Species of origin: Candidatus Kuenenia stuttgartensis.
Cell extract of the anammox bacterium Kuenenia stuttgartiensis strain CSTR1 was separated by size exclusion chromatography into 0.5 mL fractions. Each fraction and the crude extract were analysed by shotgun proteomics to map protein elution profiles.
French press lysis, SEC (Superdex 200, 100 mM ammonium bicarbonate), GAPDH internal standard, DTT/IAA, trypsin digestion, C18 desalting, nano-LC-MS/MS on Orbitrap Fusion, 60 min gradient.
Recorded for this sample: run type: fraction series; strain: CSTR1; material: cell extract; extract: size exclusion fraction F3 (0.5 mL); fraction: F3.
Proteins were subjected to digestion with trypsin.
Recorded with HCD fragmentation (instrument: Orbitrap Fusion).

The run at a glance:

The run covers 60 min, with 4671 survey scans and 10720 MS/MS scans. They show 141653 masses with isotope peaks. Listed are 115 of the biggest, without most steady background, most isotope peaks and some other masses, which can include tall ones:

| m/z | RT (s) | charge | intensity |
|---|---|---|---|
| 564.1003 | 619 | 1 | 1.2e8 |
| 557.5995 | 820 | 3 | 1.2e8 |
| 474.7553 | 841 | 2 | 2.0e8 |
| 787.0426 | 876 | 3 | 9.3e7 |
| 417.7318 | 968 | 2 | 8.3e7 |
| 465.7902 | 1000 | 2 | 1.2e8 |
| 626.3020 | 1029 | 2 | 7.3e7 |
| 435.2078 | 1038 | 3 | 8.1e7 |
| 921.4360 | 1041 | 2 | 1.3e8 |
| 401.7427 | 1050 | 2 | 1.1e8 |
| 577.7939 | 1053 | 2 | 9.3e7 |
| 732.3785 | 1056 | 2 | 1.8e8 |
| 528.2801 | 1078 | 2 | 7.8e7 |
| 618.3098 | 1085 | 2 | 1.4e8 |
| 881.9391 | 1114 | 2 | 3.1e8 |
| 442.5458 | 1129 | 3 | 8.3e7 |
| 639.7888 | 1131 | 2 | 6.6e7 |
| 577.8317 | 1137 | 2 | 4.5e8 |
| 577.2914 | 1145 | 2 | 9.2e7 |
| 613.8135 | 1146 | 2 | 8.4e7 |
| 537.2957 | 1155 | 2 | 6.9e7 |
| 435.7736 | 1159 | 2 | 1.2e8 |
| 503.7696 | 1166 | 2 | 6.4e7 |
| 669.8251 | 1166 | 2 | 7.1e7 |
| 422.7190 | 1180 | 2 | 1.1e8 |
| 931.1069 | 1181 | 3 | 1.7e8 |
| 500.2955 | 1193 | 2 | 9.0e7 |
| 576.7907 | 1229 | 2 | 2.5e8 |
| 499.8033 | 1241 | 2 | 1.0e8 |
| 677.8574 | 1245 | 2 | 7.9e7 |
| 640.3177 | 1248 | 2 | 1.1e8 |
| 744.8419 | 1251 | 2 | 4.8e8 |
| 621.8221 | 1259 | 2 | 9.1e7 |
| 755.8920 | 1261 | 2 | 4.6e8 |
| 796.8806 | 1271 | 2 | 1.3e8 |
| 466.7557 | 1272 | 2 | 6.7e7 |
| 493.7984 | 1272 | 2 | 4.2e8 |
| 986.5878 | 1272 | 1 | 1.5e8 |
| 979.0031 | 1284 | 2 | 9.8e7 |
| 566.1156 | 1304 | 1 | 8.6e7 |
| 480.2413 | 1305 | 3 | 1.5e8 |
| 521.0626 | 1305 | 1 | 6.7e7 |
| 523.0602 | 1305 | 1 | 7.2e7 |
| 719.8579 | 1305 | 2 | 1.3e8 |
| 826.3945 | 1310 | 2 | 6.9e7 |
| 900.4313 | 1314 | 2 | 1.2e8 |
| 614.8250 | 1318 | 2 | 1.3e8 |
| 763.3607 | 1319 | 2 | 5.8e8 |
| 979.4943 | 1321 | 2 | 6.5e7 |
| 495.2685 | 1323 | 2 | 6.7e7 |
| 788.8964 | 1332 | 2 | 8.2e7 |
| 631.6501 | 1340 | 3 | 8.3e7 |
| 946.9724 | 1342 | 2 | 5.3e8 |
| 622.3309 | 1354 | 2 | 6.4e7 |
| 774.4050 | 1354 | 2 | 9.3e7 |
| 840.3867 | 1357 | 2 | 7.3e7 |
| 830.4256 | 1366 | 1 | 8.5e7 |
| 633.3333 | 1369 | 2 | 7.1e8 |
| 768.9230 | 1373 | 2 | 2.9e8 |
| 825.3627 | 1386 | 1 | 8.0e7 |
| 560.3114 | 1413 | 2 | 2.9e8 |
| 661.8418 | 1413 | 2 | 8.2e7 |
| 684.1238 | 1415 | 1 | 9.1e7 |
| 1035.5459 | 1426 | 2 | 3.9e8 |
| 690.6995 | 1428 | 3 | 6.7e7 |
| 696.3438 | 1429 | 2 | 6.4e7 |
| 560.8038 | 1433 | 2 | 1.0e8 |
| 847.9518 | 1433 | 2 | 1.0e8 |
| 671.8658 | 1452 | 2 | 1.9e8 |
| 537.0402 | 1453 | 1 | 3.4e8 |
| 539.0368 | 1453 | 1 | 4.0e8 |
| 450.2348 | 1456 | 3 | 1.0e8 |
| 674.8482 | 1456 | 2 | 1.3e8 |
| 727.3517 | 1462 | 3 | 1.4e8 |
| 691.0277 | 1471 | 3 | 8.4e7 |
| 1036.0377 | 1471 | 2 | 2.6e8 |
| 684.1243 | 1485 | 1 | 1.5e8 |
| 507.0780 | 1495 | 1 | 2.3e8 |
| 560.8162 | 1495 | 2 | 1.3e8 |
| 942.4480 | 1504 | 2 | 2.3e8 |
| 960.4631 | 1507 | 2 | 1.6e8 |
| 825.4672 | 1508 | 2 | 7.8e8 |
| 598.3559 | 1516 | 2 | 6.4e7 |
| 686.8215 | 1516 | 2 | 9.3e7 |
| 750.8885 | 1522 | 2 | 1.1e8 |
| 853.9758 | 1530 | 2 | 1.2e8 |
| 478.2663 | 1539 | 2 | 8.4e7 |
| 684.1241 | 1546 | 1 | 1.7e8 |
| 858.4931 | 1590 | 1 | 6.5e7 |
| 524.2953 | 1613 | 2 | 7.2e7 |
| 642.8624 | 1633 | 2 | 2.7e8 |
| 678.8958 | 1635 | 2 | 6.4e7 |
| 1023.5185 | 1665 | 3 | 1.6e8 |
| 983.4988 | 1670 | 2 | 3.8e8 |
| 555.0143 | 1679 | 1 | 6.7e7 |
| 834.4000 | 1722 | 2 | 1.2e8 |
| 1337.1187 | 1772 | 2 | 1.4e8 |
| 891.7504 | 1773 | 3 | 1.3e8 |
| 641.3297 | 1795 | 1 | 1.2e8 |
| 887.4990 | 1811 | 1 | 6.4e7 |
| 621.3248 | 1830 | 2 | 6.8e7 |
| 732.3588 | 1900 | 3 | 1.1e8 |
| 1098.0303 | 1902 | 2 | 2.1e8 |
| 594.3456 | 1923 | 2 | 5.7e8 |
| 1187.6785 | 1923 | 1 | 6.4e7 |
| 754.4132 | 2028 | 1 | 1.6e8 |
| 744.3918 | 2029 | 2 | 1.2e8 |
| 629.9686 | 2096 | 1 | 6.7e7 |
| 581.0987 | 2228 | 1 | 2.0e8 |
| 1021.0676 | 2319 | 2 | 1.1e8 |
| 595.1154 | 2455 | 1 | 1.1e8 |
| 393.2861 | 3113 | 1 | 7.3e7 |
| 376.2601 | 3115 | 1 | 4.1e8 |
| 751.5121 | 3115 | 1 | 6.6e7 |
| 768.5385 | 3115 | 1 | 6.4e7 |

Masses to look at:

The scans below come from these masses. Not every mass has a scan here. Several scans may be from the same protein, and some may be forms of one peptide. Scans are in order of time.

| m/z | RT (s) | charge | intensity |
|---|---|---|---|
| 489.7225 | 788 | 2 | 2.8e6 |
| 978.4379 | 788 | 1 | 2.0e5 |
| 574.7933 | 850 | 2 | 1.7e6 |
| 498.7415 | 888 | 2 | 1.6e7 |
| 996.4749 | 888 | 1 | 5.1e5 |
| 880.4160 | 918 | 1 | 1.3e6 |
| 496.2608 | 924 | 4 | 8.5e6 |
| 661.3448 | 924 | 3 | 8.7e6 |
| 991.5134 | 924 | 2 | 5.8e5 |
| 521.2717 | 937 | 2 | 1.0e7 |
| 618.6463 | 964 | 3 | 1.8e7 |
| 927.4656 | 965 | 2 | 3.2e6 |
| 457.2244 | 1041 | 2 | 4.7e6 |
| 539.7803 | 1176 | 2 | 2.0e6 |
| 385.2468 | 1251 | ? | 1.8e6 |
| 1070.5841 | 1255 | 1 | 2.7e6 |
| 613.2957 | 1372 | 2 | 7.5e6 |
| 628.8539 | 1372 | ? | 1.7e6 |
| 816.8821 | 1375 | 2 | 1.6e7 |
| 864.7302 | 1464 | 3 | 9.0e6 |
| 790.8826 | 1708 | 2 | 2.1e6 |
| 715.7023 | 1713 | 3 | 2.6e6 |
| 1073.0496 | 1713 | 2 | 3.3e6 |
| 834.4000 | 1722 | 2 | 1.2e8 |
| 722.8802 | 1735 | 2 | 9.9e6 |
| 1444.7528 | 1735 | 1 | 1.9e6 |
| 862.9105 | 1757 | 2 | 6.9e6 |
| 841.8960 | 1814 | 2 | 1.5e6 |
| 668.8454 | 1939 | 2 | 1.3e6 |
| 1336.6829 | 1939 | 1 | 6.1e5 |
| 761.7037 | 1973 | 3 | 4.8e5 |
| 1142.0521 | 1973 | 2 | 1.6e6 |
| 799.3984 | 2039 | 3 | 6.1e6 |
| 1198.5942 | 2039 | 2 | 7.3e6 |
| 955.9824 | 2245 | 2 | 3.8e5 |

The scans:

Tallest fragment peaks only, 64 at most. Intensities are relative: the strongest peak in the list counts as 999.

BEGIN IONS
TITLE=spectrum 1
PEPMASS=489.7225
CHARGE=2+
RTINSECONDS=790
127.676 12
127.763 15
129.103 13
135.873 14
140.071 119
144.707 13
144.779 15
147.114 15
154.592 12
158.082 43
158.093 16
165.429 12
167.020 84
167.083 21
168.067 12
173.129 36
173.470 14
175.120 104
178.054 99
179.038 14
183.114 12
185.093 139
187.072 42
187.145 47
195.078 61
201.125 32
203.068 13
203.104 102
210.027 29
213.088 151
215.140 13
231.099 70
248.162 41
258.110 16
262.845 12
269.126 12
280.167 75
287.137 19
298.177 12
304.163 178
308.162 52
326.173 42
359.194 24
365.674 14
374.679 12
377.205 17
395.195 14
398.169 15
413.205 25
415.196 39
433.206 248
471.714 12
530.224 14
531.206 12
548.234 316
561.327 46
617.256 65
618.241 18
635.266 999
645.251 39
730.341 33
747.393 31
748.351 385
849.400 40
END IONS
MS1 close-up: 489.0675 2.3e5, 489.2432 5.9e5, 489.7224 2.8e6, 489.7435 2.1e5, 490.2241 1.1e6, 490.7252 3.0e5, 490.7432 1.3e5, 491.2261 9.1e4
Match: ETLSDEER
Estimated confidence: 0.99
Peaks accounted for: y1 175.120 | y2 304.163 | y3 433.206 | y4 548.234 | y5 635.266 | y6 748.351 | y6 2+ 374.679 | y7 849.400 | b2 231.099 | y1-NH3 158.093 | y2-NH3 287.137 | y3-H2O 415.196 | y4-H2O 530.224 | y4-NH3 531.206 | y5-H2O 617.256 | y5-NH3 618.241 | y6-H2O 730.341 | y6-H2O 2+ 365.674 | b2-H2O 213.088 | b3-H2O 326.173 | b4-H2O 413.205 | a2 203.104 | internal LS-CO 173.129 | internal LS-H2O 183.114 | internal TL-CO 187.145 | internal LS 201.125 | internal SD 203.068 | internal TL 215.140

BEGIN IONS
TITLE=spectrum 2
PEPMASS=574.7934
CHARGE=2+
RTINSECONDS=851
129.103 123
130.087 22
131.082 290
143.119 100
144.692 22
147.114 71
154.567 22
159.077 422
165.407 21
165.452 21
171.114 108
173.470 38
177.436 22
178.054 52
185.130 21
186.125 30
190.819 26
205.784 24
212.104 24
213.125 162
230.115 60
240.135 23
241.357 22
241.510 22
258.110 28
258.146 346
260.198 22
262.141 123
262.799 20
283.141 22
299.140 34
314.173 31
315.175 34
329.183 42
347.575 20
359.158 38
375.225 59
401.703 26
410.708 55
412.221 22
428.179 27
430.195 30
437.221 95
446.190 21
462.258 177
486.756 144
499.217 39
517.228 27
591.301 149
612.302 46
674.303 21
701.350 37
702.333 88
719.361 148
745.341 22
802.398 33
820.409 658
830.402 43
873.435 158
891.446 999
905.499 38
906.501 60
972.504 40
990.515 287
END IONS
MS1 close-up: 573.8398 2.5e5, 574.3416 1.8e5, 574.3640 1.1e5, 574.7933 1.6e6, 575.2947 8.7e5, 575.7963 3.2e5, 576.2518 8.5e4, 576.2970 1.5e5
Match: SAVATQESIDK
Estimated confidence: 0.99
Peaks accounted for: y1 147.114 | y2 262.141 | y3 375.225 | y4 462.258 | y5 591.301 | y6 719.361 | y7 820.409 | y7 2+ 410.708 | y8 891.446 | y9 990.515 | b2 159.077 | b3 258.146 | b4 329.183 | y1-H2O 129.103 | y1-NH3 130.087 | y6-H2O 701.350 | y6-NH3 702.333 | y7-H2O 802.398 | y7-H2O 2+ 401.703 | y8-H2O 873.435 | y8-H2O 2+ 437.221 | y9-H2O 972.504 | y9-H2O 2+ 486.756 | b3-H2O 240.135 | b5-H2O 412.221 | a2 131.082 | internal AV-CO 143.119 | internal AV 171.114 | internal TQ-H2O 212.104 | internal TQ 230.115 | internal QE 258.110 | internal TQE 359.158 | internal ATQE 430.195 | internal TQES 446.190

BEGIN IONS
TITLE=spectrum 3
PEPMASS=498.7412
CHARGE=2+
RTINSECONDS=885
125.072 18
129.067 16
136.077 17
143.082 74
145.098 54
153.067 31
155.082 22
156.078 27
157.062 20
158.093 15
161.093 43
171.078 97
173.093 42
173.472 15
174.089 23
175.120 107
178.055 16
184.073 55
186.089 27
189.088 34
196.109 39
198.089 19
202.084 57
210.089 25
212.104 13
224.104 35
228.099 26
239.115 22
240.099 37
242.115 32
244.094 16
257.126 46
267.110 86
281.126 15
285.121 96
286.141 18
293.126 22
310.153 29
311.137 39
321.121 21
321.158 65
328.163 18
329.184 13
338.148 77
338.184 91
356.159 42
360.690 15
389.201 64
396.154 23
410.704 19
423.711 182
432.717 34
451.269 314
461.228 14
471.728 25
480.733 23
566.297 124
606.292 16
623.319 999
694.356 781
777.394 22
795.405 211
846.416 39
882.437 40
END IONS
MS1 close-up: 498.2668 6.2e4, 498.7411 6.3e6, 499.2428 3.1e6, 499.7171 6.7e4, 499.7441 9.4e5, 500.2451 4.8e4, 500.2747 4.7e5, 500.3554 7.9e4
Match: GGSTAGDIYR
Estimated confidence: 0.99
Peaks accounted for: y1 175.120 | y2 338.184 | y3 451.269 | y4 566.297 | y5 623.319 | y6 694.356 | y7 795.405 | y8 882.437 | b3 202.084 | y1-NH3 158.093 | y2-NH3 321.158 | y5-NH3 606.292 | y7-H2O 777.394 | y7-H2O 2+ 389.201 | y8-H2O 2+ 432.717 | y9-H2O 2+ 461.228 | b3-H2O 184.073 | b4-H2O 285.121 | b5-H2O 356.159 | a3 174.089 | internal AG 129.067 | internal TA-CO 145.098 | internal TA-H2O 155.082 | internal ST-CO 161.093 | internal ST-H2O 171.078 | internal TA 173.093 | internal ST 189.088 | internal AGD 244.094 | internal GDI 286.141 | imm(Y) 136.077

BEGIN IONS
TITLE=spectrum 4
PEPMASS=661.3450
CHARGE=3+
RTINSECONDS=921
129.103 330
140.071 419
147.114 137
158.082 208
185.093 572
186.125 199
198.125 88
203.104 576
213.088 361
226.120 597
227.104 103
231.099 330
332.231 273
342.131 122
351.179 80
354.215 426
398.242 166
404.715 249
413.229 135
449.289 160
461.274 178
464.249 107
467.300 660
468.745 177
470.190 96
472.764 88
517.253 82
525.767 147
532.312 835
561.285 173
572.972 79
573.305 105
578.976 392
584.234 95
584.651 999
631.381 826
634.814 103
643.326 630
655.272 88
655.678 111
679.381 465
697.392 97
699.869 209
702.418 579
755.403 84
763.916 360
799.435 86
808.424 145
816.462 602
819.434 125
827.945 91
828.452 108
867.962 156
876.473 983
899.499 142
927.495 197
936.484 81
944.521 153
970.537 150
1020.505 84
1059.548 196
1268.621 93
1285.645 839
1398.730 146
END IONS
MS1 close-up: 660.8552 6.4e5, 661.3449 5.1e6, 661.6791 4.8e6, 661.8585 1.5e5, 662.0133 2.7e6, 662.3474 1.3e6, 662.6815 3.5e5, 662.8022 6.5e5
Match: ETPQKLPEDQNAVAEGKK
Estimated confidence: 0.99
Peaks accounted for: y1 147.114 | y3 332.231 | y4 461.274 | y5 532.312 | y6 631.381 | y7 702.418 | y8 816.462 | y9 944.521 | y9 2+ 472.764 | y10 1059.548 | y12 1285.645 | y12 2+ 643.326 | y13 1398.730 | y13 2+ 699.869 | y14 2+ 763.916 | y15 2+ 827.945 | y16 2+ 876.473 | y16 3+ 584.651 | b2 231.099 | b6 697.392 | y1-H2O 129.103 | y8-NH3 799.435 | y9-NH3 927.495 | y9-NH3 2+ 464.249 | y12-NH3 1268.621 | y12-NH3 2+ 634.814 | y14-NH3 2+ 755.403 | y15-NH3 2+ 819.434 | y16-NH3 2+ 867.962 | b2-H2O 213.088 | b6-H2O 679.381 | b9-H2O 1020.505 | a2 203.104 | precursor-NH3 3+ 655.678 | internal GK 186.125 | internal PQ-CO 198.125 | internal PQ 226.120 | internal PE 227.104 | internal PED 342.131 | internal PQK 354.215 | internal PQKL 467.300 | internal PEDQ 470.190 | internal PEDQN 584.234 | internal PEDQNA 655.272 | y15 2+ M+1 828.452

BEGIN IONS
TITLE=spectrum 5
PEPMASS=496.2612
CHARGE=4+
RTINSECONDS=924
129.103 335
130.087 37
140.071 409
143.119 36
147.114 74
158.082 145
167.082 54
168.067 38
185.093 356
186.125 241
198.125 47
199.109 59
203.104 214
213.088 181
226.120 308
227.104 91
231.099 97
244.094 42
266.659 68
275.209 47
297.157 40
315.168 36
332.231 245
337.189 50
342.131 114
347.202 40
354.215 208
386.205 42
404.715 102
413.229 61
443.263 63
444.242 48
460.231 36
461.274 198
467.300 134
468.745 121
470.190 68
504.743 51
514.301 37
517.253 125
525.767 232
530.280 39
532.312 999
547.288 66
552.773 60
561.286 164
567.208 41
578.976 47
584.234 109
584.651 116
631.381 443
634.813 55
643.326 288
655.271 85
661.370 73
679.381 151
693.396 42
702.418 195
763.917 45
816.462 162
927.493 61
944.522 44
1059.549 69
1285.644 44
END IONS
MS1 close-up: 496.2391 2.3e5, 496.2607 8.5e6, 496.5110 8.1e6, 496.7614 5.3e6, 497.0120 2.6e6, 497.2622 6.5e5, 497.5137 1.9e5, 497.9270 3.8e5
The same neutral mass as scan 4, at another charge and at about the same time. Shared peaks include that scan's y7, y8, y9, y10, y12, y12 2+, y14 2+ and y16 3+.
Match: ETPQKLPEDQNAVAEGKK
Estimated confidence: 0.99
Peaks accounted for: y1 147.114 | y2 275.209 | y3 332.231 | y4 461.274 | y5 532.312 | y5 2+ 266.659 | y6 631.381 | y7 702.418 | y8 816.462 | y9 944.522 | y10 1059.549 | y10 2+ 530.280 | y12 1285.644 | y12 2+ 643.326 | y14 2+ 763.917 | y16 3+ 584.651 | b2 231.099 | y1-H2O 129.103 | y1-NH3 130.087 | y4-H2O 443.263 | y5-H2O 514.301 | y9-NH3 927.493 | y12-NH3 2+ 634.813 | b2-H2O 213.088 | b6-H2O 679.381 | a2 203.104 | internal GK 186.125 | internal PQ-CO 198.125 | internal TP 199.109 | internal PQ 226.120 | internal PE 227.104 | internal DQ 244.094 | internal EGK-H2O 297.157 | internal EGK 315.168 | internal PED 342.131 | internal PQK 354.215 | internal AEGK 386.205 | internal PQKL 467.300 | internal PEDQ 470.190 | internal PEDQN 584.234 | internal PEDQNA 655.271 | internal PQKLPE 693.396

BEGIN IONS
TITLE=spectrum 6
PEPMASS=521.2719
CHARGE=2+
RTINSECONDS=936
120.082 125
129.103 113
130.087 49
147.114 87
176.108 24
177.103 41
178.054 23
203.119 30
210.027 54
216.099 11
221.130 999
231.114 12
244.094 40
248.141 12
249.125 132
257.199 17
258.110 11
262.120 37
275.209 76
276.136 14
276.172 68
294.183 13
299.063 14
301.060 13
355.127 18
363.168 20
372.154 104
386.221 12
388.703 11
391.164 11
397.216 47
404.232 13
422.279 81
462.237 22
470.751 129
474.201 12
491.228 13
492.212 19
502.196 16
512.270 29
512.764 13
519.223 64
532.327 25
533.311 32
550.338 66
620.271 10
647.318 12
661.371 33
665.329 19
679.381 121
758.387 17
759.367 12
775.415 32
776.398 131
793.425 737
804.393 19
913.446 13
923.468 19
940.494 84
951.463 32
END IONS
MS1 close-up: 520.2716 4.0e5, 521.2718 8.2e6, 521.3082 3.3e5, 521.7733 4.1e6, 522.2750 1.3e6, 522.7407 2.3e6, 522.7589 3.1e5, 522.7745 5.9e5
Match: TFNEQFKK
Estimated confidence: 0.99
Peaks accounted for: y1 147.114 | y2 275.209 | y3 422.279 | y4 550.338 | y5 679.381 | y6 793.425 | y6 2+ 397.216 | y7 940.494 | y7 2+ 470.751 | b2 249.125 | b3 363.168 | b4 492.212 | b5 620.271 | y1-H2O 129.103 | y1-NH3 130.087 | y2-H2O 257.199 | y4-H2O 532.327 | y4-NH3 533.311 | y5-H2O 661.371 | y6-H2O 775.415 | y6-NH3 776.398 | y6-NH3 2+ 388.703 | y7-NH3 923.468 | y7-NH3 2+ 462.237 | b2-H2O 231.114 | b4-H2O 474.201 | a2 221.130 | precursor-H2O 2+ 512.270 | precursor-NH3 2+ 512.764 | internal NE-CO 216.099 | internal NE 244.094 | internal QF-CO 248.141 | internal EQ 258.110 | internal FN 262.120 | internal QF 276.136 | internal FK 276.172 | internal NEQ 372.154 | internal FNE 391.164 | internal QFK 404.232 | internal FNEQ 519.223 | imm(F) 120.082

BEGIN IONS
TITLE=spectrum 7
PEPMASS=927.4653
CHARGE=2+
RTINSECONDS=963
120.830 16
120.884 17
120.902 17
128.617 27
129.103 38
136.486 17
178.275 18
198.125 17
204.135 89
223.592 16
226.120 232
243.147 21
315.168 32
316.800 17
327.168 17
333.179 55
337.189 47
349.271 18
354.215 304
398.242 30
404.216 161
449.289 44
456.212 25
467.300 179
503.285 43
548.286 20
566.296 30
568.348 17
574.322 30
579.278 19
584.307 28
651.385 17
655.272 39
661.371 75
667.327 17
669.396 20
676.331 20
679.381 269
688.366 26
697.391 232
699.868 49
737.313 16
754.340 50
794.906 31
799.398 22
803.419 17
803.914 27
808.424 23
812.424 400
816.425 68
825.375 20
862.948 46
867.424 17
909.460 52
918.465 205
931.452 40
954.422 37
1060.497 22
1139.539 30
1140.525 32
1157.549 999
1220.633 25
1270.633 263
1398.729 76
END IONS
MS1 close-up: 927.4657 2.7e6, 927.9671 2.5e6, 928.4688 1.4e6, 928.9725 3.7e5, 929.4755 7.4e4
Relative to scan 4, the neutral mass is about 128.10 Da lighter. The peaks in common include that scan's b6. Shifted by that mass: scan 4's y3 to 204.135 (y2 here), y4 to 333.179 (y3 here), y5 to 404.216 (y4 here), y6 to 503.285 (y5 here), y7 to 574.322 (y6 here).
Match: ETPQKLPEDQNAVAEGK
Estimated confidence: 0.99
Peaks accounted for: y2 204.135 | y3 333.179 | y4 404.216 | y5 503.285 | y6 574.322 | y7 688.366 | y8 816.425 | y9 931.452 | y10 1060.497 | y11 1157.549 | y11 2+ 579.278 | y12 1270.633 | y13 1398.729 | y13 2+ 699.868 | y15 2+ 812.424 | y16 2+ 862.948 | b4 456.212 | b5 584.307 | b6 697.391 | b12 2+ 676.331 | y1-H2O 129.103 | y3-H2O 315.168 | y8-NH3 799.398 | y11-H2O 1139.539 | y11-NH3 1140.525 | y15-H2O 2+ 803.419 | y15-NH3 2+ 803.914 | b5-H2O 566.296 | b6-H2O 679.381 | b12-H2O 2+ 667.327 | a6 669.396 | precursor-H2O 2+ 918.465 | internal PQ-CO 198.125 | internal PQ 226.120 | internal TPQ 327.168 | internal PQK 354.215 | internal PQKL 467.300 | internal PEDQNA 655.272

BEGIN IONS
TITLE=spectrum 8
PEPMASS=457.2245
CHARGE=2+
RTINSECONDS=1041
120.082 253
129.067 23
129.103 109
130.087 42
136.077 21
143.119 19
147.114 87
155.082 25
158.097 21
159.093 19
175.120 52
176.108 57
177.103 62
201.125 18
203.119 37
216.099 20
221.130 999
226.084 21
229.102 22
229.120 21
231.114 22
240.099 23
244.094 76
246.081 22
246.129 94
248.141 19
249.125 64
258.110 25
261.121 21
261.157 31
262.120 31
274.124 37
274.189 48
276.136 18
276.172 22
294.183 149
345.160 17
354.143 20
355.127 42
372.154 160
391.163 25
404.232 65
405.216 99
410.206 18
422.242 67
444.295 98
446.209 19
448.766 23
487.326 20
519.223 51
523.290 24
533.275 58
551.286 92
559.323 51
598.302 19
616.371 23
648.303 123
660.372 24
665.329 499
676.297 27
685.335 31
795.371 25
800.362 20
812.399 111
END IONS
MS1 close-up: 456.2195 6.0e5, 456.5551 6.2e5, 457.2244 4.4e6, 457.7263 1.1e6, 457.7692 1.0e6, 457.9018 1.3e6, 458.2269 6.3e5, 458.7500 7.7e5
Relative to scan 6, this peptide measures about 128.09 Da lighter. The peaks in common include that scan's b2 and y1. Moved by the same mass: scan 6's y3 to 294.183 (y2 here), y4 to 422.242 (y3 here), y5 to 551.286 (y4 here), y6 to 665.329 (y5 here), y7 to 812.399 (y6 here).
Match: TFNEQFK
Estimated confidence: 0.99
Peaks accounted for: y1 147.114 | y2 294.183 | y3 422.242 | y4 551.286 | y5 665.329 | y6 812.399 | b2 249.125 | y1-H2O 129.103 | y1-NH3 130.087 | y2-H2O 276.172 | y3-H2O 404.232 | y3-NH3 405.216 | y4-H2O 533.275 | y5-NH3 648.303 | y6-NH3 795.371 | b2-H2O 231.114 | b3-H2O 345.160 | a2 221.130 | internal NE-CO 216.099 | internal NE-H2O 226.084 | internal EQ-H2O 240.099 | internal NE 244.094 | internal QF-CO 248.141 | internal EQ 258.110 | internal FN 262.120 | internal QF 276.136 | internal NEQ-H2O 354.143 | internal NEQ 372.154 | internal FNE 391.163 | internal FNEQ 519.223 | imm(F) 120.082

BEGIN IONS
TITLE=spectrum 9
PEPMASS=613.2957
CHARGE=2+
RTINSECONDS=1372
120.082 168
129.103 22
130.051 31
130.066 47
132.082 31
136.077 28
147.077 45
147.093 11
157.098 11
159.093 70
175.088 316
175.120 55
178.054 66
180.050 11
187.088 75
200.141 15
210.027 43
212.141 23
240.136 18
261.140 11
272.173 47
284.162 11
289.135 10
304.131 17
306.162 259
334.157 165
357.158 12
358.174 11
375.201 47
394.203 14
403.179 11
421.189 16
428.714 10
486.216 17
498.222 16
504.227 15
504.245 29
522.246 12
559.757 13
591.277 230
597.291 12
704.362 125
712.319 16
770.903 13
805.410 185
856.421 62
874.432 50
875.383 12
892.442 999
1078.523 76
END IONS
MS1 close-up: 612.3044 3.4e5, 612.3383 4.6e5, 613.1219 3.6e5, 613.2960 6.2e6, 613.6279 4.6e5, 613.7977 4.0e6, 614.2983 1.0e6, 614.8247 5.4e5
Match: FWSTISEAER
Estimated confidence: 0.99
Peaks accounted for: y1 175.120 | y3 375.201 | y4 504.245 | y5 591.277 | y6 704.362 | y7 805.410 | y8 892.442 | y9 1078.523 | b2 334.157 | b3 421.189 | y3-NH3 358.174 | y7-H2O 2+ 394.203 | y8-H2O 874.432 | b3-H2O 403.179 | b4-H2O 504.227 | a2 306.162 | imm(F) 120.082 | imm(W) 159.093

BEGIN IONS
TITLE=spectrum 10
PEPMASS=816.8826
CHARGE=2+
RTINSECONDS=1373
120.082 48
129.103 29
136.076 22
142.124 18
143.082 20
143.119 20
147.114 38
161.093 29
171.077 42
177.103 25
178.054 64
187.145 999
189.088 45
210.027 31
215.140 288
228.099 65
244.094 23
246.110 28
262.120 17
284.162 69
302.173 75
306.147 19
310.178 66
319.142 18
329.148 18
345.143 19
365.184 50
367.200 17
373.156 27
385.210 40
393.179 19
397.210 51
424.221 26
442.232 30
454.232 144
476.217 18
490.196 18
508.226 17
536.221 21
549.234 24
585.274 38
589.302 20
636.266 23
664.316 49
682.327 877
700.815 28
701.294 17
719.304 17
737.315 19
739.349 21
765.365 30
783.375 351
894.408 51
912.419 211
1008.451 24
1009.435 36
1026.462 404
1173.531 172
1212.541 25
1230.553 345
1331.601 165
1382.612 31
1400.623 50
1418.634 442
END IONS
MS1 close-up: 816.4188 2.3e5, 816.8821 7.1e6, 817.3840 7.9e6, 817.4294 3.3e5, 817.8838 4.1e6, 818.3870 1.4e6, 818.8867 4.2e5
Match: TISTGFNETPMGSYK
Estimated confidence: 0.99
Peaks accounted for: y1 147.114 | y2 310.178 | y3 397.210 | y4 454.232 | y5 585.274 | y6 682.327 | y7 783.375 | y8 912.419 | y9 1026.462 | y10 1173.531 | y11 1230.553 | y12 1331.601 | y13 1418.634 | b2 215.140 | b3 302.173 | y1-H2O 129.103 | y6-H2O 664.316 | y7-H2O 765.365 | y8-H2O 894.408 | y9-H2O 1008.451 | y9-NH3 1009.435 | y11-H2O 1212.541 | y13-H2O 1400.623 | y13-H2O 2+ 700.815 | b3-H2O 284.162 | b4-H2O 385.210 | b5-H2O 442.232 | b6-H2O 589.302 | a2 187.145 | internal ST-CO 161.093 | internal ST-H2O 171.077 | internal ST 189.088 | internal STG-H2O 228.099 | internal NE 244.094 | internal STG 246.110 | internal FN 262.120 | internal TGF 306.147 | internal GFN 319.142 | internal NET 345.143 | internal PMGS 373.156 | internal STGF 393.179 | internal PMGSY 536.221 | imm(F) 120.082 | imm(Y) 136.076

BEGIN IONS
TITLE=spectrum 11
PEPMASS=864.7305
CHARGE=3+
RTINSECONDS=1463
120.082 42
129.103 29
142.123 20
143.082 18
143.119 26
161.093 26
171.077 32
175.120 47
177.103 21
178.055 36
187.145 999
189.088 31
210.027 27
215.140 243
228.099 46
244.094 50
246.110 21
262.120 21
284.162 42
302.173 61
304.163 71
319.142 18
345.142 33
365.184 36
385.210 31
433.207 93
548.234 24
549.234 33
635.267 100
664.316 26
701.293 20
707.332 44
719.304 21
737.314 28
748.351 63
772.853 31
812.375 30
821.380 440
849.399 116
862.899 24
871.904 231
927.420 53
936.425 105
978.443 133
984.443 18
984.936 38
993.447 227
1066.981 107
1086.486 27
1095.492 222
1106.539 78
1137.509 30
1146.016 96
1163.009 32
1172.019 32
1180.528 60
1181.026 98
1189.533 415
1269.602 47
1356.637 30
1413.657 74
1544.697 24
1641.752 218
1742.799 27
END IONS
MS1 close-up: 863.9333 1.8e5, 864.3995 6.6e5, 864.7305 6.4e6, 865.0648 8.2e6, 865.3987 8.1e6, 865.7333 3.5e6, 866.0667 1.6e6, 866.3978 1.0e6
Relative to scan 10, this peptide measures about 959.42 Da heavier. The peaks in common include scan 10's b2 and b3. Moved by the same mass: scan 10's y1 to 1106.539 (y9 here), y2 to 1269.602 (y10 here), y3 to 1356.637 (y11 here), y4 to 1413.657 (y12 here), y5 to 1544.697 (y13 here).
Match: TISTGFNETPMGSYKETLSDEER
Estimated confidence: 0.99
Peaks accounted for: y1 175.120 | y2 304.163 | y3 433.207 | y4 548.234 | y5 635.267 | y6 748.351 | y7 849.399 | y8 978.443 | y9 1106.539 | y10 1269.602 | y11 1356.637 | y12 1413.657 | y12 2+ 707.332 | y13 1544.697 | y13 2+ 772.853 | y14 1641.752 | y14 2+ 821.380 | y15 1742.799 | y15 2+ 871.904 | y16 2+ 936.425 | y17 2+ 993.447 | y18 2+ 1066.981 | y19 2+ 1095.492 | y20 2+ 1146.016 | y21 2+ 1189.533 | b2 215.140 | b3 302.173 | y14-H2O 2+ 812.375 | y15-H2O 2+ 862.899 | y16-H2O 2+ 927.420 | y17-H2O 2+ 984.443 | y17-NH3 2+ 984.936 | y19-H2O 2+ 1086.486 | y20-NH3 2+ 1137.509 | y21-H2O 2+ 1180.528 | y21-NH3 2+ 1181.026 | b3-H2O 284.162 | b4-H2O 385.210 | a2 187.145 | internal ST-CO 161.093 | internal ST-H2O 171.077 | internal ST 189.088 | internal STG-H2O 228.099 | internal NE 244.094 | internal STG 246.110 | internal FN 262.120 | internal GFN 319.142 | internal NET 345.142 | internal PMGSYK 664.316 | imm(F) 120.082

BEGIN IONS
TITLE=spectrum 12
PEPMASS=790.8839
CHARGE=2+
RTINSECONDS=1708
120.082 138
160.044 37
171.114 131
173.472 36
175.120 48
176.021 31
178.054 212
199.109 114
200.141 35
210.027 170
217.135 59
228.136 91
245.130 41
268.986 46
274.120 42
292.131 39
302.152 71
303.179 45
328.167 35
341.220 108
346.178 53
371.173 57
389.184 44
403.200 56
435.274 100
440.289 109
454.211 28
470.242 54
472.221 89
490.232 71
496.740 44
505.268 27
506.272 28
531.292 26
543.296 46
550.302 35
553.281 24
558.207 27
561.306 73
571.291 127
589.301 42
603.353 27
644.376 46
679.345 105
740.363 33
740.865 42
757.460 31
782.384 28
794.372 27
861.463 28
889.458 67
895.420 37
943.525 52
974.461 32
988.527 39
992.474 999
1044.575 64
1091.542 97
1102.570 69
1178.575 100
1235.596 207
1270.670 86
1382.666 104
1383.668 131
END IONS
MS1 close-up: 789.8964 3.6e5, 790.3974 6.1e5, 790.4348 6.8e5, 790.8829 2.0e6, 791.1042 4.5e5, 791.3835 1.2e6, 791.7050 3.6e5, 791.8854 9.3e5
Match: TPFGSVPTDEDLFR
Estimated confidence: 0.99
Peaks accounted for: y1 175.120 | y3 435.274 | y4 550.302 | y5 679.345 | y6 794.372 | y7 895.420 | y8 992.474 | y8 2+ 496.740 | y9 1091.542 | y10 1178.575 | y11 1235.596 | y12 1382.666 | y13 2+ 740.363 | b2 199.109 | b3 346.178 | b4 403.200 | b5 490.232 | b6 589.301 | y8-H2O 974.461 | b3-H2O 328.167 | b5-H2O 472.221 | b6-H2O 571.291 | a2 171.114 | a6 561.306 | internal PF-CO 217.135 | internal PF 245.130 | internal FGS-H2O 274.120 | internal FGS 292.131 | internal PFG 302.152 | internal PFGS 389.184 | internal PTDED 558.207 | imm(F) 120.082 | y13 2+ M+1 740.865 | y12 M+1 1383.668

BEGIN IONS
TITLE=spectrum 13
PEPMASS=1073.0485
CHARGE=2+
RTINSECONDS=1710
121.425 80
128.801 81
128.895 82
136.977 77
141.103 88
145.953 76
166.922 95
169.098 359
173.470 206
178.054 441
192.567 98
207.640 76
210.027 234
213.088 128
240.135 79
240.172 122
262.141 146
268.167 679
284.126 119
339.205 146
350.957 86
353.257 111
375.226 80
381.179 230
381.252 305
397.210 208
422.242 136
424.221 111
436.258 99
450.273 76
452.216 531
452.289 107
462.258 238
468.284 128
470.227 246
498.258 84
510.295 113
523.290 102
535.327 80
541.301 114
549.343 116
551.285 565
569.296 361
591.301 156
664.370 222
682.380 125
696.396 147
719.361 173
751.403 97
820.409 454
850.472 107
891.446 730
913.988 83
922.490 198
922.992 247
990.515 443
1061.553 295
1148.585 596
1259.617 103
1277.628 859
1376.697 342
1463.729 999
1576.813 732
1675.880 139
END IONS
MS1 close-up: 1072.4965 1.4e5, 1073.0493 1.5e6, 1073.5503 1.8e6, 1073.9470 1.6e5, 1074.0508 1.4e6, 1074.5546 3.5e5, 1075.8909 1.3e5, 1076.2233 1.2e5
Against scan 2, this peptide measures about 996.51 Da heavier. The peaks in common include scan 2's y2, y3, y4, y5, y6, y7, y8 and y9.
Match: ETAPAVLSVESAVATQESIDK
Estimated confidence: 0.99
Peaks accounted for: y2 262.141 | y3 375.226 | y4 462.258 | y5 591.301 | y6 719.361 | y7 820.409 | y8 891.446 | y9 990.515 | y10 1061.553 | y11 1148.585 | y12 1277.628 | y13 1376.697 | y14 1463.729 | y15 1576.813 | y16 1675.880 | y18 2+ 922.490 | b5 470.227 | b6 569.296 | b7 682.380 | y12-H2O 1259.617 | b2-H2O 213.088 | b3-H2O 284.126 | b4-H2O 381.179 | b5-H2O 452.216 | b6-H2O 551.285 | b7-H2O 664.370 | b8-H2O 751.403 | b9-H2O 850.472 | a6 541.301 | internal AP-CO 141.103 | internal AP 169.098 | internal APA 240.135 | internal PAV 268.167 | internal APAV 339.205 | internal PAVL 381.252 | internal PAVLS 468.284 | y18 2+ M+1 922.992

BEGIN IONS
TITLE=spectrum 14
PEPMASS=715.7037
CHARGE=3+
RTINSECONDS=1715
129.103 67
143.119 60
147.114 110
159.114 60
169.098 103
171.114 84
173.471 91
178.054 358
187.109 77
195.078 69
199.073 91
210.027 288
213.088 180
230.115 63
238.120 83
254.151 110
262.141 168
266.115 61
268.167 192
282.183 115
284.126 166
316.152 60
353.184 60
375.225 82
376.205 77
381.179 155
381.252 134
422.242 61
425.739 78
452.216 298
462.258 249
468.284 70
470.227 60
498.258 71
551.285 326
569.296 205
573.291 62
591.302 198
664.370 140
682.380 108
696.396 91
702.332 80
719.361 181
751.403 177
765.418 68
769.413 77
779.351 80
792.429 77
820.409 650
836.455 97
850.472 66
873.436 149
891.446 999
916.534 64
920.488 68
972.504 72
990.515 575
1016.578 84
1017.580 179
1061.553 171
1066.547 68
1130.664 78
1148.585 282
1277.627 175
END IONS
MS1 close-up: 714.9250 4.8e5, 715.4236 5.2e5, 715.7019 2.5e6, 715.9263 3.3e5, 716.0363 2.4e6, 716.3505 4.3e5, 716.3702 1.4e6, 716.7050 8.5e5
Same neutral mass as scan 13, at another charge and at about the same time. The peaks in common include that scan's y5, y6, y7, y8, y9, y10, y11 and y12.
Match: ETAPAVLSVESAVATQESIDK
Estimated confidence: 0.99
Peaks accounted for: y1 147.114 | y2 262.141 | y3 375.225 | y4 462.258 | y5 591.302 | y6 719.361 | y7 820.409 | y8 891.446 | y9 990.515 | y10 1061.553 | y11 1148.585 | y12 1277.627 | b5 470.227 | b6 569.296 | b7 682.380 | b8 769.413 | y1-H2O 129.103 | y5-H2O 573.291 | y6-NH3 702.332 | y8-H2O 873.436 | y9-H2O 972.504 | b2-H2O 213.088 | b3-H2O 284.126 | b4-H2O 381.179 | b5-H2O 452.216 | b6-H2O 551.285 | b7-H2O 664.370 | b8-H2O 751.403 | b9-H2O 850.472 | b11-H2O 1066.547 | internal AV-CO 143.119 | internal SV-CO 159.114 | internal AP 169.098 | internal AV 171.114 | internal SV 187.109 | internal TQ 230.115 | internal PAV 268.167 | internal SVE 316.152 | internal PAVL 381.252 | internal PAVLS 468.284

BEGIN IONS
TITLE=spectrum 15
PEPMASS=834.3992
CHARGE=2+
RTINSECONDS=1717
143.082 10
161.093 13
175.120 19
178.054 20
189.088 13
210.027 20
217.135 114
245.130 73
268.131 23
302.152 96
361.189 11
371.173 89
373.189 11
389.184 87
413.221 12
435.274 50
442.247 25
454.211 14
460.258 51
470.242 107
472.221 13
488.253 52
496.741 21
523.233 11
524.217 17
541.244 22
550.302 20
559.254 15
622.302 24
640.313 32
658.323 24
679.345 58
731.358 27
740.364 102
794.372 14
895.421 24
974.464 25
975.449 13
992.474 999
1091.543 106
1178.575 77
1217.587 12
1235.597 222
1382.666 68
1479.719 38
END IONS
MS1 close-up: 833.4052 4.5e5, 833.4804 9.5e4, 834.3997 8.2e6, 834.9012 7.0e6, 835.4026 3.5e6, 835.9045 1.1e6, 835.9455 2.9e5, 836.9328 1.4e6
Against scan 12, this peptide measures about 87.03 Da heavier. The peaks in common include scan 12's y7, y8, y8 2+, y9, y10, y11, y12 and y13 2+.
Match: STPFGSVPTDEDLFR
Estimated confidence: 0.99
Peaks accounted for: y1 175.120 | y3 435.274 | y4 550.302 | y5 679.345 | y6 794.372 | y7 895.421 | y8 992.474 | y8 2+ 496.741 | y9 1091.543 | y10 1178.575 | y11 1235.597 | y12 1382.666 | y13 1479.719 | y13 2+ 740.364 | b2 189.088 | y8-H2O 974.464 | y8-NH3 975.449 | y11-H2O 1217.587 | y13-H2O 2+ 731.358 | b3-H2O 268.131 | b5-H2O 472.221 | b6-H2O 559.254 | b7-H2O 658.323 | a2 161.093 | internal PF-CO 217.135 | internal PF 245.130 | internal PFG 302.152 | internal PFGS 389.184 | internal PFGSV 488.253

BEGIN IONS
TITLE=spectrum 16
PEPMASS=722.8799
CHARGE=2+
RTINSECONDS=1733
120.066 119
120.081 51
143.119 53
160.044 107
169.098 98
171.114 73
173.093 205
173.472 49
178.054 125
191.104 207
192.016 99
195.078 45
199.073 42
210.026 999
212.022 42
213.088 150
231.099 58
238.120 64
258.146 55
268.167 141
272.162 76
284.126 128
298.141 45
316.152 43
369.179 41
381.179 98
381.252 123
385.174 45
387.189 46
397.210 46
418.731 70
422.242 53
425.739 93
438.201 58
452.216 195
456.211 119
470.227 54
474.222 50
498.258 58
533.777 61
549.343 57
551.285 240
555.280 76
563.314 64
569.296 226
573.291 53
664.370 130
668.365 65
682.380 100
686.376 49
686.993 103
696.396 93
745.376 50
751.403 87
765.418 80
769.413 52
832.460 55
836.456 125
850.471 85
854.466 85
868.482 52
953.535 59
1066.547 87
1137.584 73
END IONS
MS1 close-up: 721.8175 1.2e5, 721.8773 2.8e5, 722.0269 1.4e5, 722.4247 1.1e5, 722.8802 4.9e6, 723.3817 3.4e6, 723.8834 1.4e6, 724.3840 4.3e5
Relative to scan 13, this peptide measures about 700.34 Da lighter. The peaks in common include scan 13's b5, b6 and b7. Shifted by that mass: that scan's y7 to 120.066 (y1 here), y8 to 191.104 (y2 here).
Match: ETAPAVLSVESAVAT
Estimated confidence: 0.99
Peaks accounted for: y1 120.066 | y2 191.104 | b2 231.099 | b5 470.227 | b6 569.296 | b7 682.380 | b8 769.413 | b9 868.482 | y2-H2O 173.093 | y3-H2O 272.162 | y8-H2O 745.376 | b2-H2O 213.088 | b3-H2O 284.126 | b4-H2O 381.179 | b5-H2O 452.216 | b6-H2O 551.285 | b7-H2O 664.370 | b8-H2O 751.403 | b9-H2O 850.471 | b11-H2O 1066.547 | b12-H2O 1137.584 | internal SAV 258.146 | internal PAV 268.167 | internal SVE-H2O 298.141 | internal SVE 316.152 | internal PAVL 381.252 | internal VESA 387.189

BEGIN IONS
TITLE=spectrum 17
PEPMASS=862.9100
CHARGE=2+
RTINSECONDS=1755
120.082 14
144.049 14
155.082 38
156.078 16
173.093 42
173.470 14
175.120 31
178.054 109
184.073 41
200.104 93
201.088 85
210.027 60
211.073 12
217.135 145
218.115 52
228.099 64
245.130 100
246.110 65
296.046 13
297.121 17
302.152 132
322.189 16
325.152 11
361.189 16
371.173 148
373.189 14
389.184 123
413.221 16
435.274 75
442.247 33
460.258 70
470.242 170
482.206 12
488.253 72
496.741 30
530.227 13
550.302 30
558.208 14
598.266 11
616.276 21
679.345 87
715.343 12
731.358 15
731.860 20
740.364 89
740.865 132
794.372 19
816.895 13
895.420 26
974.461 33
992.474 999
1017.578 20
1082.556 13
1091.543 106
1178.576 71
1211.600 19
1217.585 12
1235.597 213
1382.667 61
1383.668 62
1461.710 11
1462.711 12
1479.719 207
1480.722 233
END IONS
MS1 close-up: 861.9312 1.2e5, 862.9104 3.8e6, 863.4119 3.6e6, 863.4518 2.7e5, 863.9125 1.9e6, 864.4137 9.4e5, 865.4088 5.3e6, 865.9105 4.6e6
Against scan 15, this peptide measures about 57.02 Da heavier. Shared peaks include that scan's y8, y8 2+, y9, y10, y11, y12, y13 and y13 2+. Moved by the same mass: that scan's b2 to 246.110.
Match: [Carbamidomethyl]-STPFGSVPTDEDLFR
Estimated confidence: 0.65
Competing matches: something else - 0.35
Peaks accounted for: y1 175.120 | y2 322.189 | y3 435.274 | y4 550.302 | y5 679.345 | y6 794.372 | y7 895.420 | y8 992.474 | y8 2+ 496.741 | y9 1091.543 | y10 1178.576 | y11 1235.597 | y12 1382.667 | y13 1479.719 | y13 2+ 740.364 | b2 246.110 | y8-H2O 974.461 | y11-H2O 1217.585 | y13-H2O 1461.710 | y13-H2O 2+ 731.358 | b2-H2O 228.099 | b3-H2O 325.152 | b6-H2O 616.276 | b7-H2O 715.343 | a2 218.115 | internal PF-CO 217.135 | internal PF 245.130 | internal PFG 302.152 | internal PFGS 389.184 | internal PFGSV 488.253 | internal PTDED 558.208 | imm(F) 120.082 | y13-H2O 2+ M+1 731.860 | y13 2+ M+1 740.865 | y12 M+1 1383.668 | y13-H2O M+1 1462.711 | y13 M+1 1480.722

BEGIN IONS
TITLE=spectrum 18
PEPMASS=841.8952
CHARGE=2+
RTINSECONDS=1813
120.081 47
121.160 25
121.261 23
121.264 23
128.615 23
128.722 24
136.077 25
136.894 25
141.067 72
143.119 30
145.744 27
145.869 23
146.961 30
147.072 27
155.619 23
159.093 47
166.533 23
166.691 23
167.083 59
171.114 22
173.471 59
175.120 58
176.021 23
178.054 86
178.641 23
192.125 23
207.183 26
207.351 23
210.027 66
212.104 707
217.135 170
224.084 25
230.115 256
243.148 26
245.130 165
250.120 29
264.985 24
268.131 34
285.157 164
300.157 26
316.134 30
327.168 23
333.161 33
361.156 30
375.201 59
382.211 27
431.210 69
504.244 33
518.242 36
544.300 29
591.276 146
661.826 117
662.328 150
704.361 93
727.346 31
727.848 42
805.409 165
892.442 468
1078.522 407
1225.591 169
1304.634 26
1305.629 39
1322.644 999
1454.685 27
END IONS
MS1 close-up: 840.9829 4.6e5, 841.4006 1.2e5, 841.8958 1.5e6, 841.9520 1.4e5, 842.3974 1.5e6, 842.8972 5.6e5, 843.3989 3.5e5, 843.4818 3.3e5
Relative to scan 9, this peptide measures about 457.20 Da heavier. Shared peaks include scan 9's y1, y3, y4, y5, y6, y7, y8 and y9.
Match: GTAMPFWSTISEAER
Estimated confidence: 0.99
Peaks accounted for: y1 175.120 | y3 375.201 | y4 504.244 | y5 591.276 | y6 704.361 | y7 805.409 | y8 892.442 | y9 1078.522 | y10 1225.591 | y11 1322.644 | y11 2+ 661.826 | y12 2+ 727.346 | b3 230.115 | b4 361.156 | y11-H2O 1304.634 | y11-NH3 1305.629 | b2-H2O 141.067 | b3-H2O 212.104 | a4 333.161 | internal PF-CO 217.135 | internal PF 245.130 | internal PFW 431.210 | internal PFWS 518.242 | imm(F) 120.081 | imm(W) 159.093 | y11 2+ M+1 662.328 | y12 2+ M+1 727.848

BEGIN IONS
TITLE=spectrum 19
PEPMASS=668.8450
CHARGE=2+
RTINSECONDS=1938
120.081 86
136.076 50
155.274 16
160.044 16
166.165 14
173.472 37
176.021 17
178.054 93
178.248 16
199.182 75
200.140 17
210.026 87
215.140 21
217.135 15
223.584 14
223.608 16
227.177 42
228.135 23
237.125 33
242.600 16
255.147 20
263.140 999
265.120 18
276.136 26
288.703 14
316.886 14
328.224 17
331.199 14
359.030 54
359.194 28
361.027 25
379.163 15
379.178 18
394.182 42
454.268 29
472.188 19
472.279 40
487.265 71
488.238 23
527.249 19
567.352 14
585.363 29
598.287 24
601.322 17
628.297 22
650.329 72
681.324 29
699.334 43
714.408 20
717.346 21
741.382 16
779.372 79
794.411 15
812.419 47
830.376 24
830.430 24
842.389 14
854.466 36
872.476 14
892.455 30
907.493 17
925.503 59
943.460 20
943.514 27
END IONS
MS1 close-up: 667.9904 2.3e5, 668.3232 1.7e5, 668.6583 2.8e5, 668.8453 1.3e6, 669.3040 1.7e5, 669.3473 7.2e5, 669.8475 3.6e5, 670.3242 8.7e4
Match: IITSGIEGTAMPF
Estimated confidence: 0.99
Peaks accounted for: y2 263.140 | y3 394.182 | b2 227.177 | b3 328.224 | b5 472.279 | b6 585.363 | b7 714.408 | b9 872.476 | b10 943.514 | b5-H2O 454.268 | b6-H2O 567.352 | b9-H2O 854.466 | b10-H2O 925.503 | a2 199.182 | internal IT 215.140 | internal ITSG 359.194 | imm(F) 120.081

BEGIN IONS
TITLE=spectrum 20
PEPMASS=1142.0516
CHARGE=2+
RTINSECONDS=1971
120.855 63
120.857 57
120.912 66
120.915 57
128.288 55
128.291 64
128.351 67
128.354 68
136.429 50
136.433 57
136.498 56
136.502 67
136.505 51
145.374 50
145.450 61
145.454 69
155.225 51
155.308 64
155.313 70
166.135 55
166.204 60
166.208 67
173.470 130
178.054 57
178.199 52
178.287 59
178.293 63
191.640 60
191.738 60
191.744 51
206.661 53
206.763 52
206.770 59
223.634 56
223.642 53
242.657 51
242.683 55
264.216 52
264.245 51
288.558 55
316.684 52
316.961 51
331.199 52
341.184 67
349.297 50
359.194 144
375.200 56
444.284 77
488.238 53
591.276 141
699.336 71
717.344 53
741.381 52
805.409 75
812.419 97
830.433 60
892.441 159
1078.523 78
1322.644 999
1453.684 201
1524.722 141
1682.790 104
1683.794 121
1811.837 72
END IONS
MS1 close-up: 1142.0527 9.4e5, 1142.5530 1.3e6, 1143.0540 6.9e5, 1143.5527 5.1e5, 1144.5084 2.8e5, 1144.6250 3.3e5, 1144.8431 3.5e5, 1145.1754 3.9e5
Relative to scan 18, this peptide measures about 600.31 Da heavier. Recurring here: that scan's y3, y5, y7, y8, y9 and y11. Shifted by that mass: that scan's b3 to 830.433 (b9 here).
Match: ITSGIEGTAMPFWSTISEAER
Estimated confidence: 0.99
Peaks accounted for: y3 375.200 | y5 591.276 | y7 805.409 | y8 892.441 | y9 1078.523 | y11 1322.644 | y12 1453.684 | y13 1524.722 | y15 1682.790 | y16 1811.837 | b4 359.194 | b9 830.433 | b4-H2O 341.184 | b8-H2O 741.381 | b9-H2O 812.419 | a4 331.199 | y15 M+1 1683.794

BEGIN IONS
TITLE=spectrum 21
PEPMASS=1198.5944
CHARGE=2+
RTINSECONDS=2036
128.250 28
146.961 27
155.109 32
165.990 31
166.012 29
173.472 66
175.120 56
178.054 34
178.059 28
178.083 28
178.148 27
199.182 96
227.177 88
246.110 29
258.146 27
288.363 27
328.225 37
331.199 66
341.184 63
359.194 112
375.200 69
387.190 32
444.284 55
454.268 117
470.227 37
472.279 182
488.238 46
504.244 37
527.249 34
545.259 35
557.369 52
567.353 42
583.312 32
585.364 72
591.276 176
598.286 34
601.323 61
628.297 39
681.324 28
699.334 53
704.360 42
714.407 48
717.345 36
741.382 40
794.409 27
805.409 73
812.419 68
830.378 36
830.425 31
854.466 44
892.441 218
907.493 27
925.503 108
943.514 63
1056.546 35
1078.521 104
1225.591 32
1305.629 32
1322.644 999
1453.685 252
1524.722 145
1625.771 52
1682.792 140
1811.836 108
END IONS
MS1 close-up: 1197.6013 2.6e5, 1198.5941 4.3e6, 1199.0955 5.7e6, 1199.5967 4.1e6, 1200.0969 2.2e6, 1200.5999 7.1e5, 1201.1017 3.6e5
Relative to scan 20, this peptide measures about 113.09 Da heavier. Recurring here: that scan's y7, y8, y9, y11, y12, y13, y15 and y16. Moved by the same mass: that scan's b4 to 472.279 (b5 here), b9 to 943.514 (b10 here).
Match: IITSGIEGTAMPFWSTISEAER
Estimated confidence: 0.99
Peaks accounted for: y1 175.120 | y3 375.200 | y4 504.244 | y5 591.276 | y6 704.360 | y7 805.409 | y8 892.441 | y9 1078.521 | y10 1225.591 | y11 1322.644 | y12 1453.685 | y13 1524.722 | y14 1625.771 | y15 1682.792 | y16 1811.836 | b2 227.177 | b3 328.225 | b5 472.279 | b6 585.364 | b7 714.407 | b10 943.514 | y11-NH3 1305.629 | b5-H2O 454.268 | b6-H2O 567.353 | b9-H2O 854.466 | b10-H2O 925.503 | b11-H2O 1056.546 | a2 199.182 | a5 444.284 | a6 557.369 | internal TSG 246.110 | internal SGI 258.146 | internal ITSG 359.194 | internal SGIE 387.190

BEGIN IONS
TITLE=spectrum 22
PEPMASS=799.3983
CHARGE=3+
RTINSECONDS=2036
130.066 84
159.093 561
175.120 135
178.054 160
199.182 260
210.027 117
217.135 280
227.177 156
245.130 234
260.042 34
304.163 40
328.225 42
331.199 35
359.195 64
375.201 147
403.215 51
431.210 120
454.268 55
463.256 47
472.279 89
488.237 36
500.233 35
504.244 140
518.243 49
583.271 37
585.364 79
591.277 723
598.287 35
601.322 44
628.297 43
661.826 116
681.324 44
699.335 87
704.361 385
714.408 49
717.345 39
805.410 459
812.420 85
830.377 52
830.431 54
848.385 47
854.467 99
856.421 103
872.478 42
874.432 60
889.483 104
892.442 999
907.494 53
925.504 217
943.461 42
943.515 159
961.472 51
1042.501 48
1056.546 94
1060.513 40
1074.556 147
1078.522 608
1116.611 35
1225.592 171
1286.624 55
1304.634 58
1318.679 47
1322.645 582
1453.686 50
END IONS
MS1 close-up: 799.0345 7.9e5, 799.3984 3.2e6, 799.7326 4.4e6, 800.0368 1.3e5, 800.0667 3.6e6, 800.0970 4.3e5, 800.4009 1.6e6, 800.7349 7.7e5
The same neutral mass as scan 21, in a different charge state and at about the same time. The peaks in common include that scan's y5, y6, y7, y8, y9, y10, y11 and y12.
Match: IITSGIEGTAMPFWSTISEAER
Estimated confidence: 0.99
Peaks accounted for: y1 175.120 | y2 304.163 | y3 375.201 | y4 504.244 | y5 591.277 | y6 704.361 | y7 805.410 | y8 892.442 | y9 1078.522 | y10 1225.592 | y11 1322.645 | y11 2+ 661.826 | y12 1453.686 | b2 227.177 | b3 328.225 | b5 472.279 | b6 585.364 | b7 714.408 | b9 872.478 | b10 943.515 | b11 1074.556 | b13 1318.679 | y8-H2O 874.432 | y9-H2O 1060.513 | y11-H2O 1304.634 | b5-H2O 454.268 | b9-H2O 854.467 | b10-H2O 925.504 | b11-H2O 1056.546 | a2 199.182 | internal PF-CO 217.135 | internal PF 245.130 | internal ITSG 359.195 | internal PFW 431.210 | internal PFWS 518.243 | imm(W) 159.093

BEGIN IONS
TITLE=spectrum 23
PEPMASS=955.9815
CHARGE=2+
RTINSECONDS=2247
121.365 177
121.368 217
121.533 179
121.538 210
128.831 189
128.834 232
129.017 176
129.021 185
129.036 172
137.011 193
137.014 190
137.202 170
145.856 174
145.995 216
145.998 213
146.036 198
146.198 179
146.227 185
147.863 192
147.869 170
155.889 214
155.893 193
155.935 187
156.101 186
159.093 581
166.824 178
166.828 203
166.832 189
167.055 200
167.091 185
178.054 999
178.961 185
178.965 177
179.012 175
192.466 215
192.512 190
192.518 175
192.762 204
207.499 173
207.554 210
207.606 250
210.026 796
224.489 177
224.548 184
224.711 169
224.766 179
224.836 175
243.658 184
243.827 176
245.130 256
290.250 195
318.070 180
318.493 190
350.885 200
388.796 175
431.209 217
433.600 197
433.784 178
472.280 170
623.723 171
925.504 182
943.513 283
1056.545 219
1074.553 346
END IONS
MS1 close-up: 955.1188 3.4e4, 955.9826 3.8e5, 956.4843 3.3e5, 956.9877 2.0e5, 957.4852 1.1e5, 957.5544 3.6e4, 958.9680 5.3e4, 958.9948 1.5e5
Against scan 22, this peptide measures about 485.22 Da lighter. Shared peaks include that scan's b5, b10 and b11.
Match: IITSGIEGTAMPFWSTIS
Estimated confidence: 0.50
Competing matches: something else - 0.50
Peaks accounted for: b5 472.280 | b10 943.513 | b11 1074.553 | b10-H2O 925.504 | b11-H2O 1056.545 | imm(W) 159.093

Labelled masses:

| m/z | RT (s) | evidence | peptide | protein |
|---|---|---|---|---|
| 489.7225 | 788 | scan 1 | ETLSDEER | Hypothetical (Diheme) protein (Q1PZE8) |
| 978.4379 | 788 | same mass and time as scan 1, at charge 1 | ETLSDEER | Hypothetical (Diheme) protein (Q1PZE8) |
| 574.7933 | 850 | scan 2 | SAVATQESIDK | Hypothetical (Diheme) protein (Q1PZE8) |
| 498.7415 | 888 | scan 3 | GGSTAGDIYR | Hypothetical (Diheme) protein (Q1PZE8) |
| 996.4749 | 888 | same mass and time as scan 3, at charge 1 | GGSTAGDIYR | Hypothetical (Diheme) protein (Q1PZE8) |
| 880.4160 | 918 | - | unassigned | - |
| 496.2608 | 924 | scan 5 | ETPQKLPEDQNAVAEGKK | Hypothetical (Diheme) protein (Q1PZE8) |
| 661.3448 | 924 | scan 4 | ETPQKLPEDQNAVAEGKK | Hypothetical (Diheme) protein (Q1PZE8) |
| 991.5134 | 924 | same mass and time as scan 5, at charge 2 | ETPQKLPEDQNAVAEGKK | Hypothetical (Diheme) protein (Q1PZE8) |
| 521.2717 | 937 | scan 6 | TFNEQFKK | Hypothetical (Diheme) protein (Q1PZE8) |
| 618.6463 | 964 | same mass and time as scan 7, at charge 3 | ETPQKLPEDQNAVAEGK | Hypothetical (Diheme) protein (Q1PZE8) |
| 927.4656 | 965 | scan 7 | ETPQKLPEDQNAVAEGK | Hypothetical (Diheme) protein (Q1PZE8) |
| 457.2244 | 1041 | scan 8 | TFNEQFK | Hypothetical (Diheme) protein (Q1PZE8) |
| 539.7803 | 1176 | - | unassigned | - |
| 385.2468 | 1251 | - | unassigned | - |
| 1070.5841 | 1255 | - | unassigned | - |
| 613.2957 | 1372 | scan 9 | FWSTISEAER | Hypothetical (Diheme) protein (Q1PZE8) |
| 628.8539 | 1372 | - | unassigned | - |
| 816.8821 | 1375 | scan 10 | TISTGFNETPMGSYK | Hypothetical (Diheme) protein (Q1PZE8) |
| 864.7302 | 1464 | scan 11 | TISTGFNETPMGSYKETLSDEER | Hypothetical (Diheme) protein (Q1PZE8) |
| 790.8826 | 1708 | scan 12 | TPFGSVPTDEDLFR | Hypothetical (Diheme) protein (Q1PZE8) |
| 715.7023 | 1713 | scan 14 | ETAPAVLSVESAVATQESIDK | Hypothetical (Diheme) protein (Q1PZE8) |
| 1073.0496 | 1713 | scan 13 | ETAPAVLSVESAVATQESIDK | Hypothetical (Diheme) protein (Q1PZE8) |
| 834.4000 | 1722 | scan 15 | STPFGSVPTDEDLFR | Hypothetical (Diheme) protein (Q1PZE8) |
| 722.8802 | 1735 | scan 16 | ETAPAVLSVESAVAT | Hypothetical (Diheme) protein (Q1PZE8) |
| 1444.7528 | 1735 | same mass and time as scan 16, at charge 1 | ETAPAVLSVESAVAT | Hypothetical (Diheme) protein (Q1PZE8) |
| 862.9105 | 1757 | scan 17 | [Carbamidomethyl]-STPFGSVPTDEDLFR (uncertain) | Hypothetical (Diheme) protein (Q1PZE8), if the peptide is right |
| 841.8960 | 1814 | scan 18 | GTAMPFWSTISEAER | Hypothetical (Diheme) protein (Q1PZE8) |
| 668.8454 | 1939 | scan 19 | IITSGIEGTAMPF | Hypothetical (Diheme) protein (Q1PZE8) |
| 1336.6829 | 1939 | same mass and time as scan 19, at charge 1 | IITSGIEGTAMPF | Hypothetical (Diheme) protein (Q1PZE8) |
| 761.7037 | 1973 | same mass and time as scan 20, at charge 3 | ITSGIEGTAMPFWSTISEAER | Hypothetical (Diheme) protein (Q1PZE8) |
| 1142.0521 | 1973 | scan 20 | ITSGIEGTAMPFWSTISEAER | Hypothetical (Diheme) protein (Q1PZE8) |
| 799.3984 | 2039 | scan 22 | IITSGIEGTAMPFWSTISEAER | Hypothetical (Diheme) protein (Q1PZE8) |
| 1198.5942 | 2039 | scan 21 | IITSGIEGTAMPFWSTISEAER | Hypothetical (Diheme) protein (Q1PZE8) |
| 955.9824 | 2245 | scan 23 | IITSGIEGTAMPFWSTIS (uncertain) | Hypothetical (Diheme) protein (Q1PZE8), if the peptide is right |

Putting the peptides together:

- Scans 1, 2, 3, 4, 5, 6, 7, 8, 9, 10, 11, 12, 13, 14, 15, 16, 18, 19, 20, 21 and 22: 18 peptides of Hypothetical (Diheme) protein (KsCSTR_07910, Q1PZE8, Kuenenia stuttgartiensis). These scans cover residues 45-62, 102-138, 147-175 and 224-256 of its 535 residues. Scans 17 and 23 may belong here too.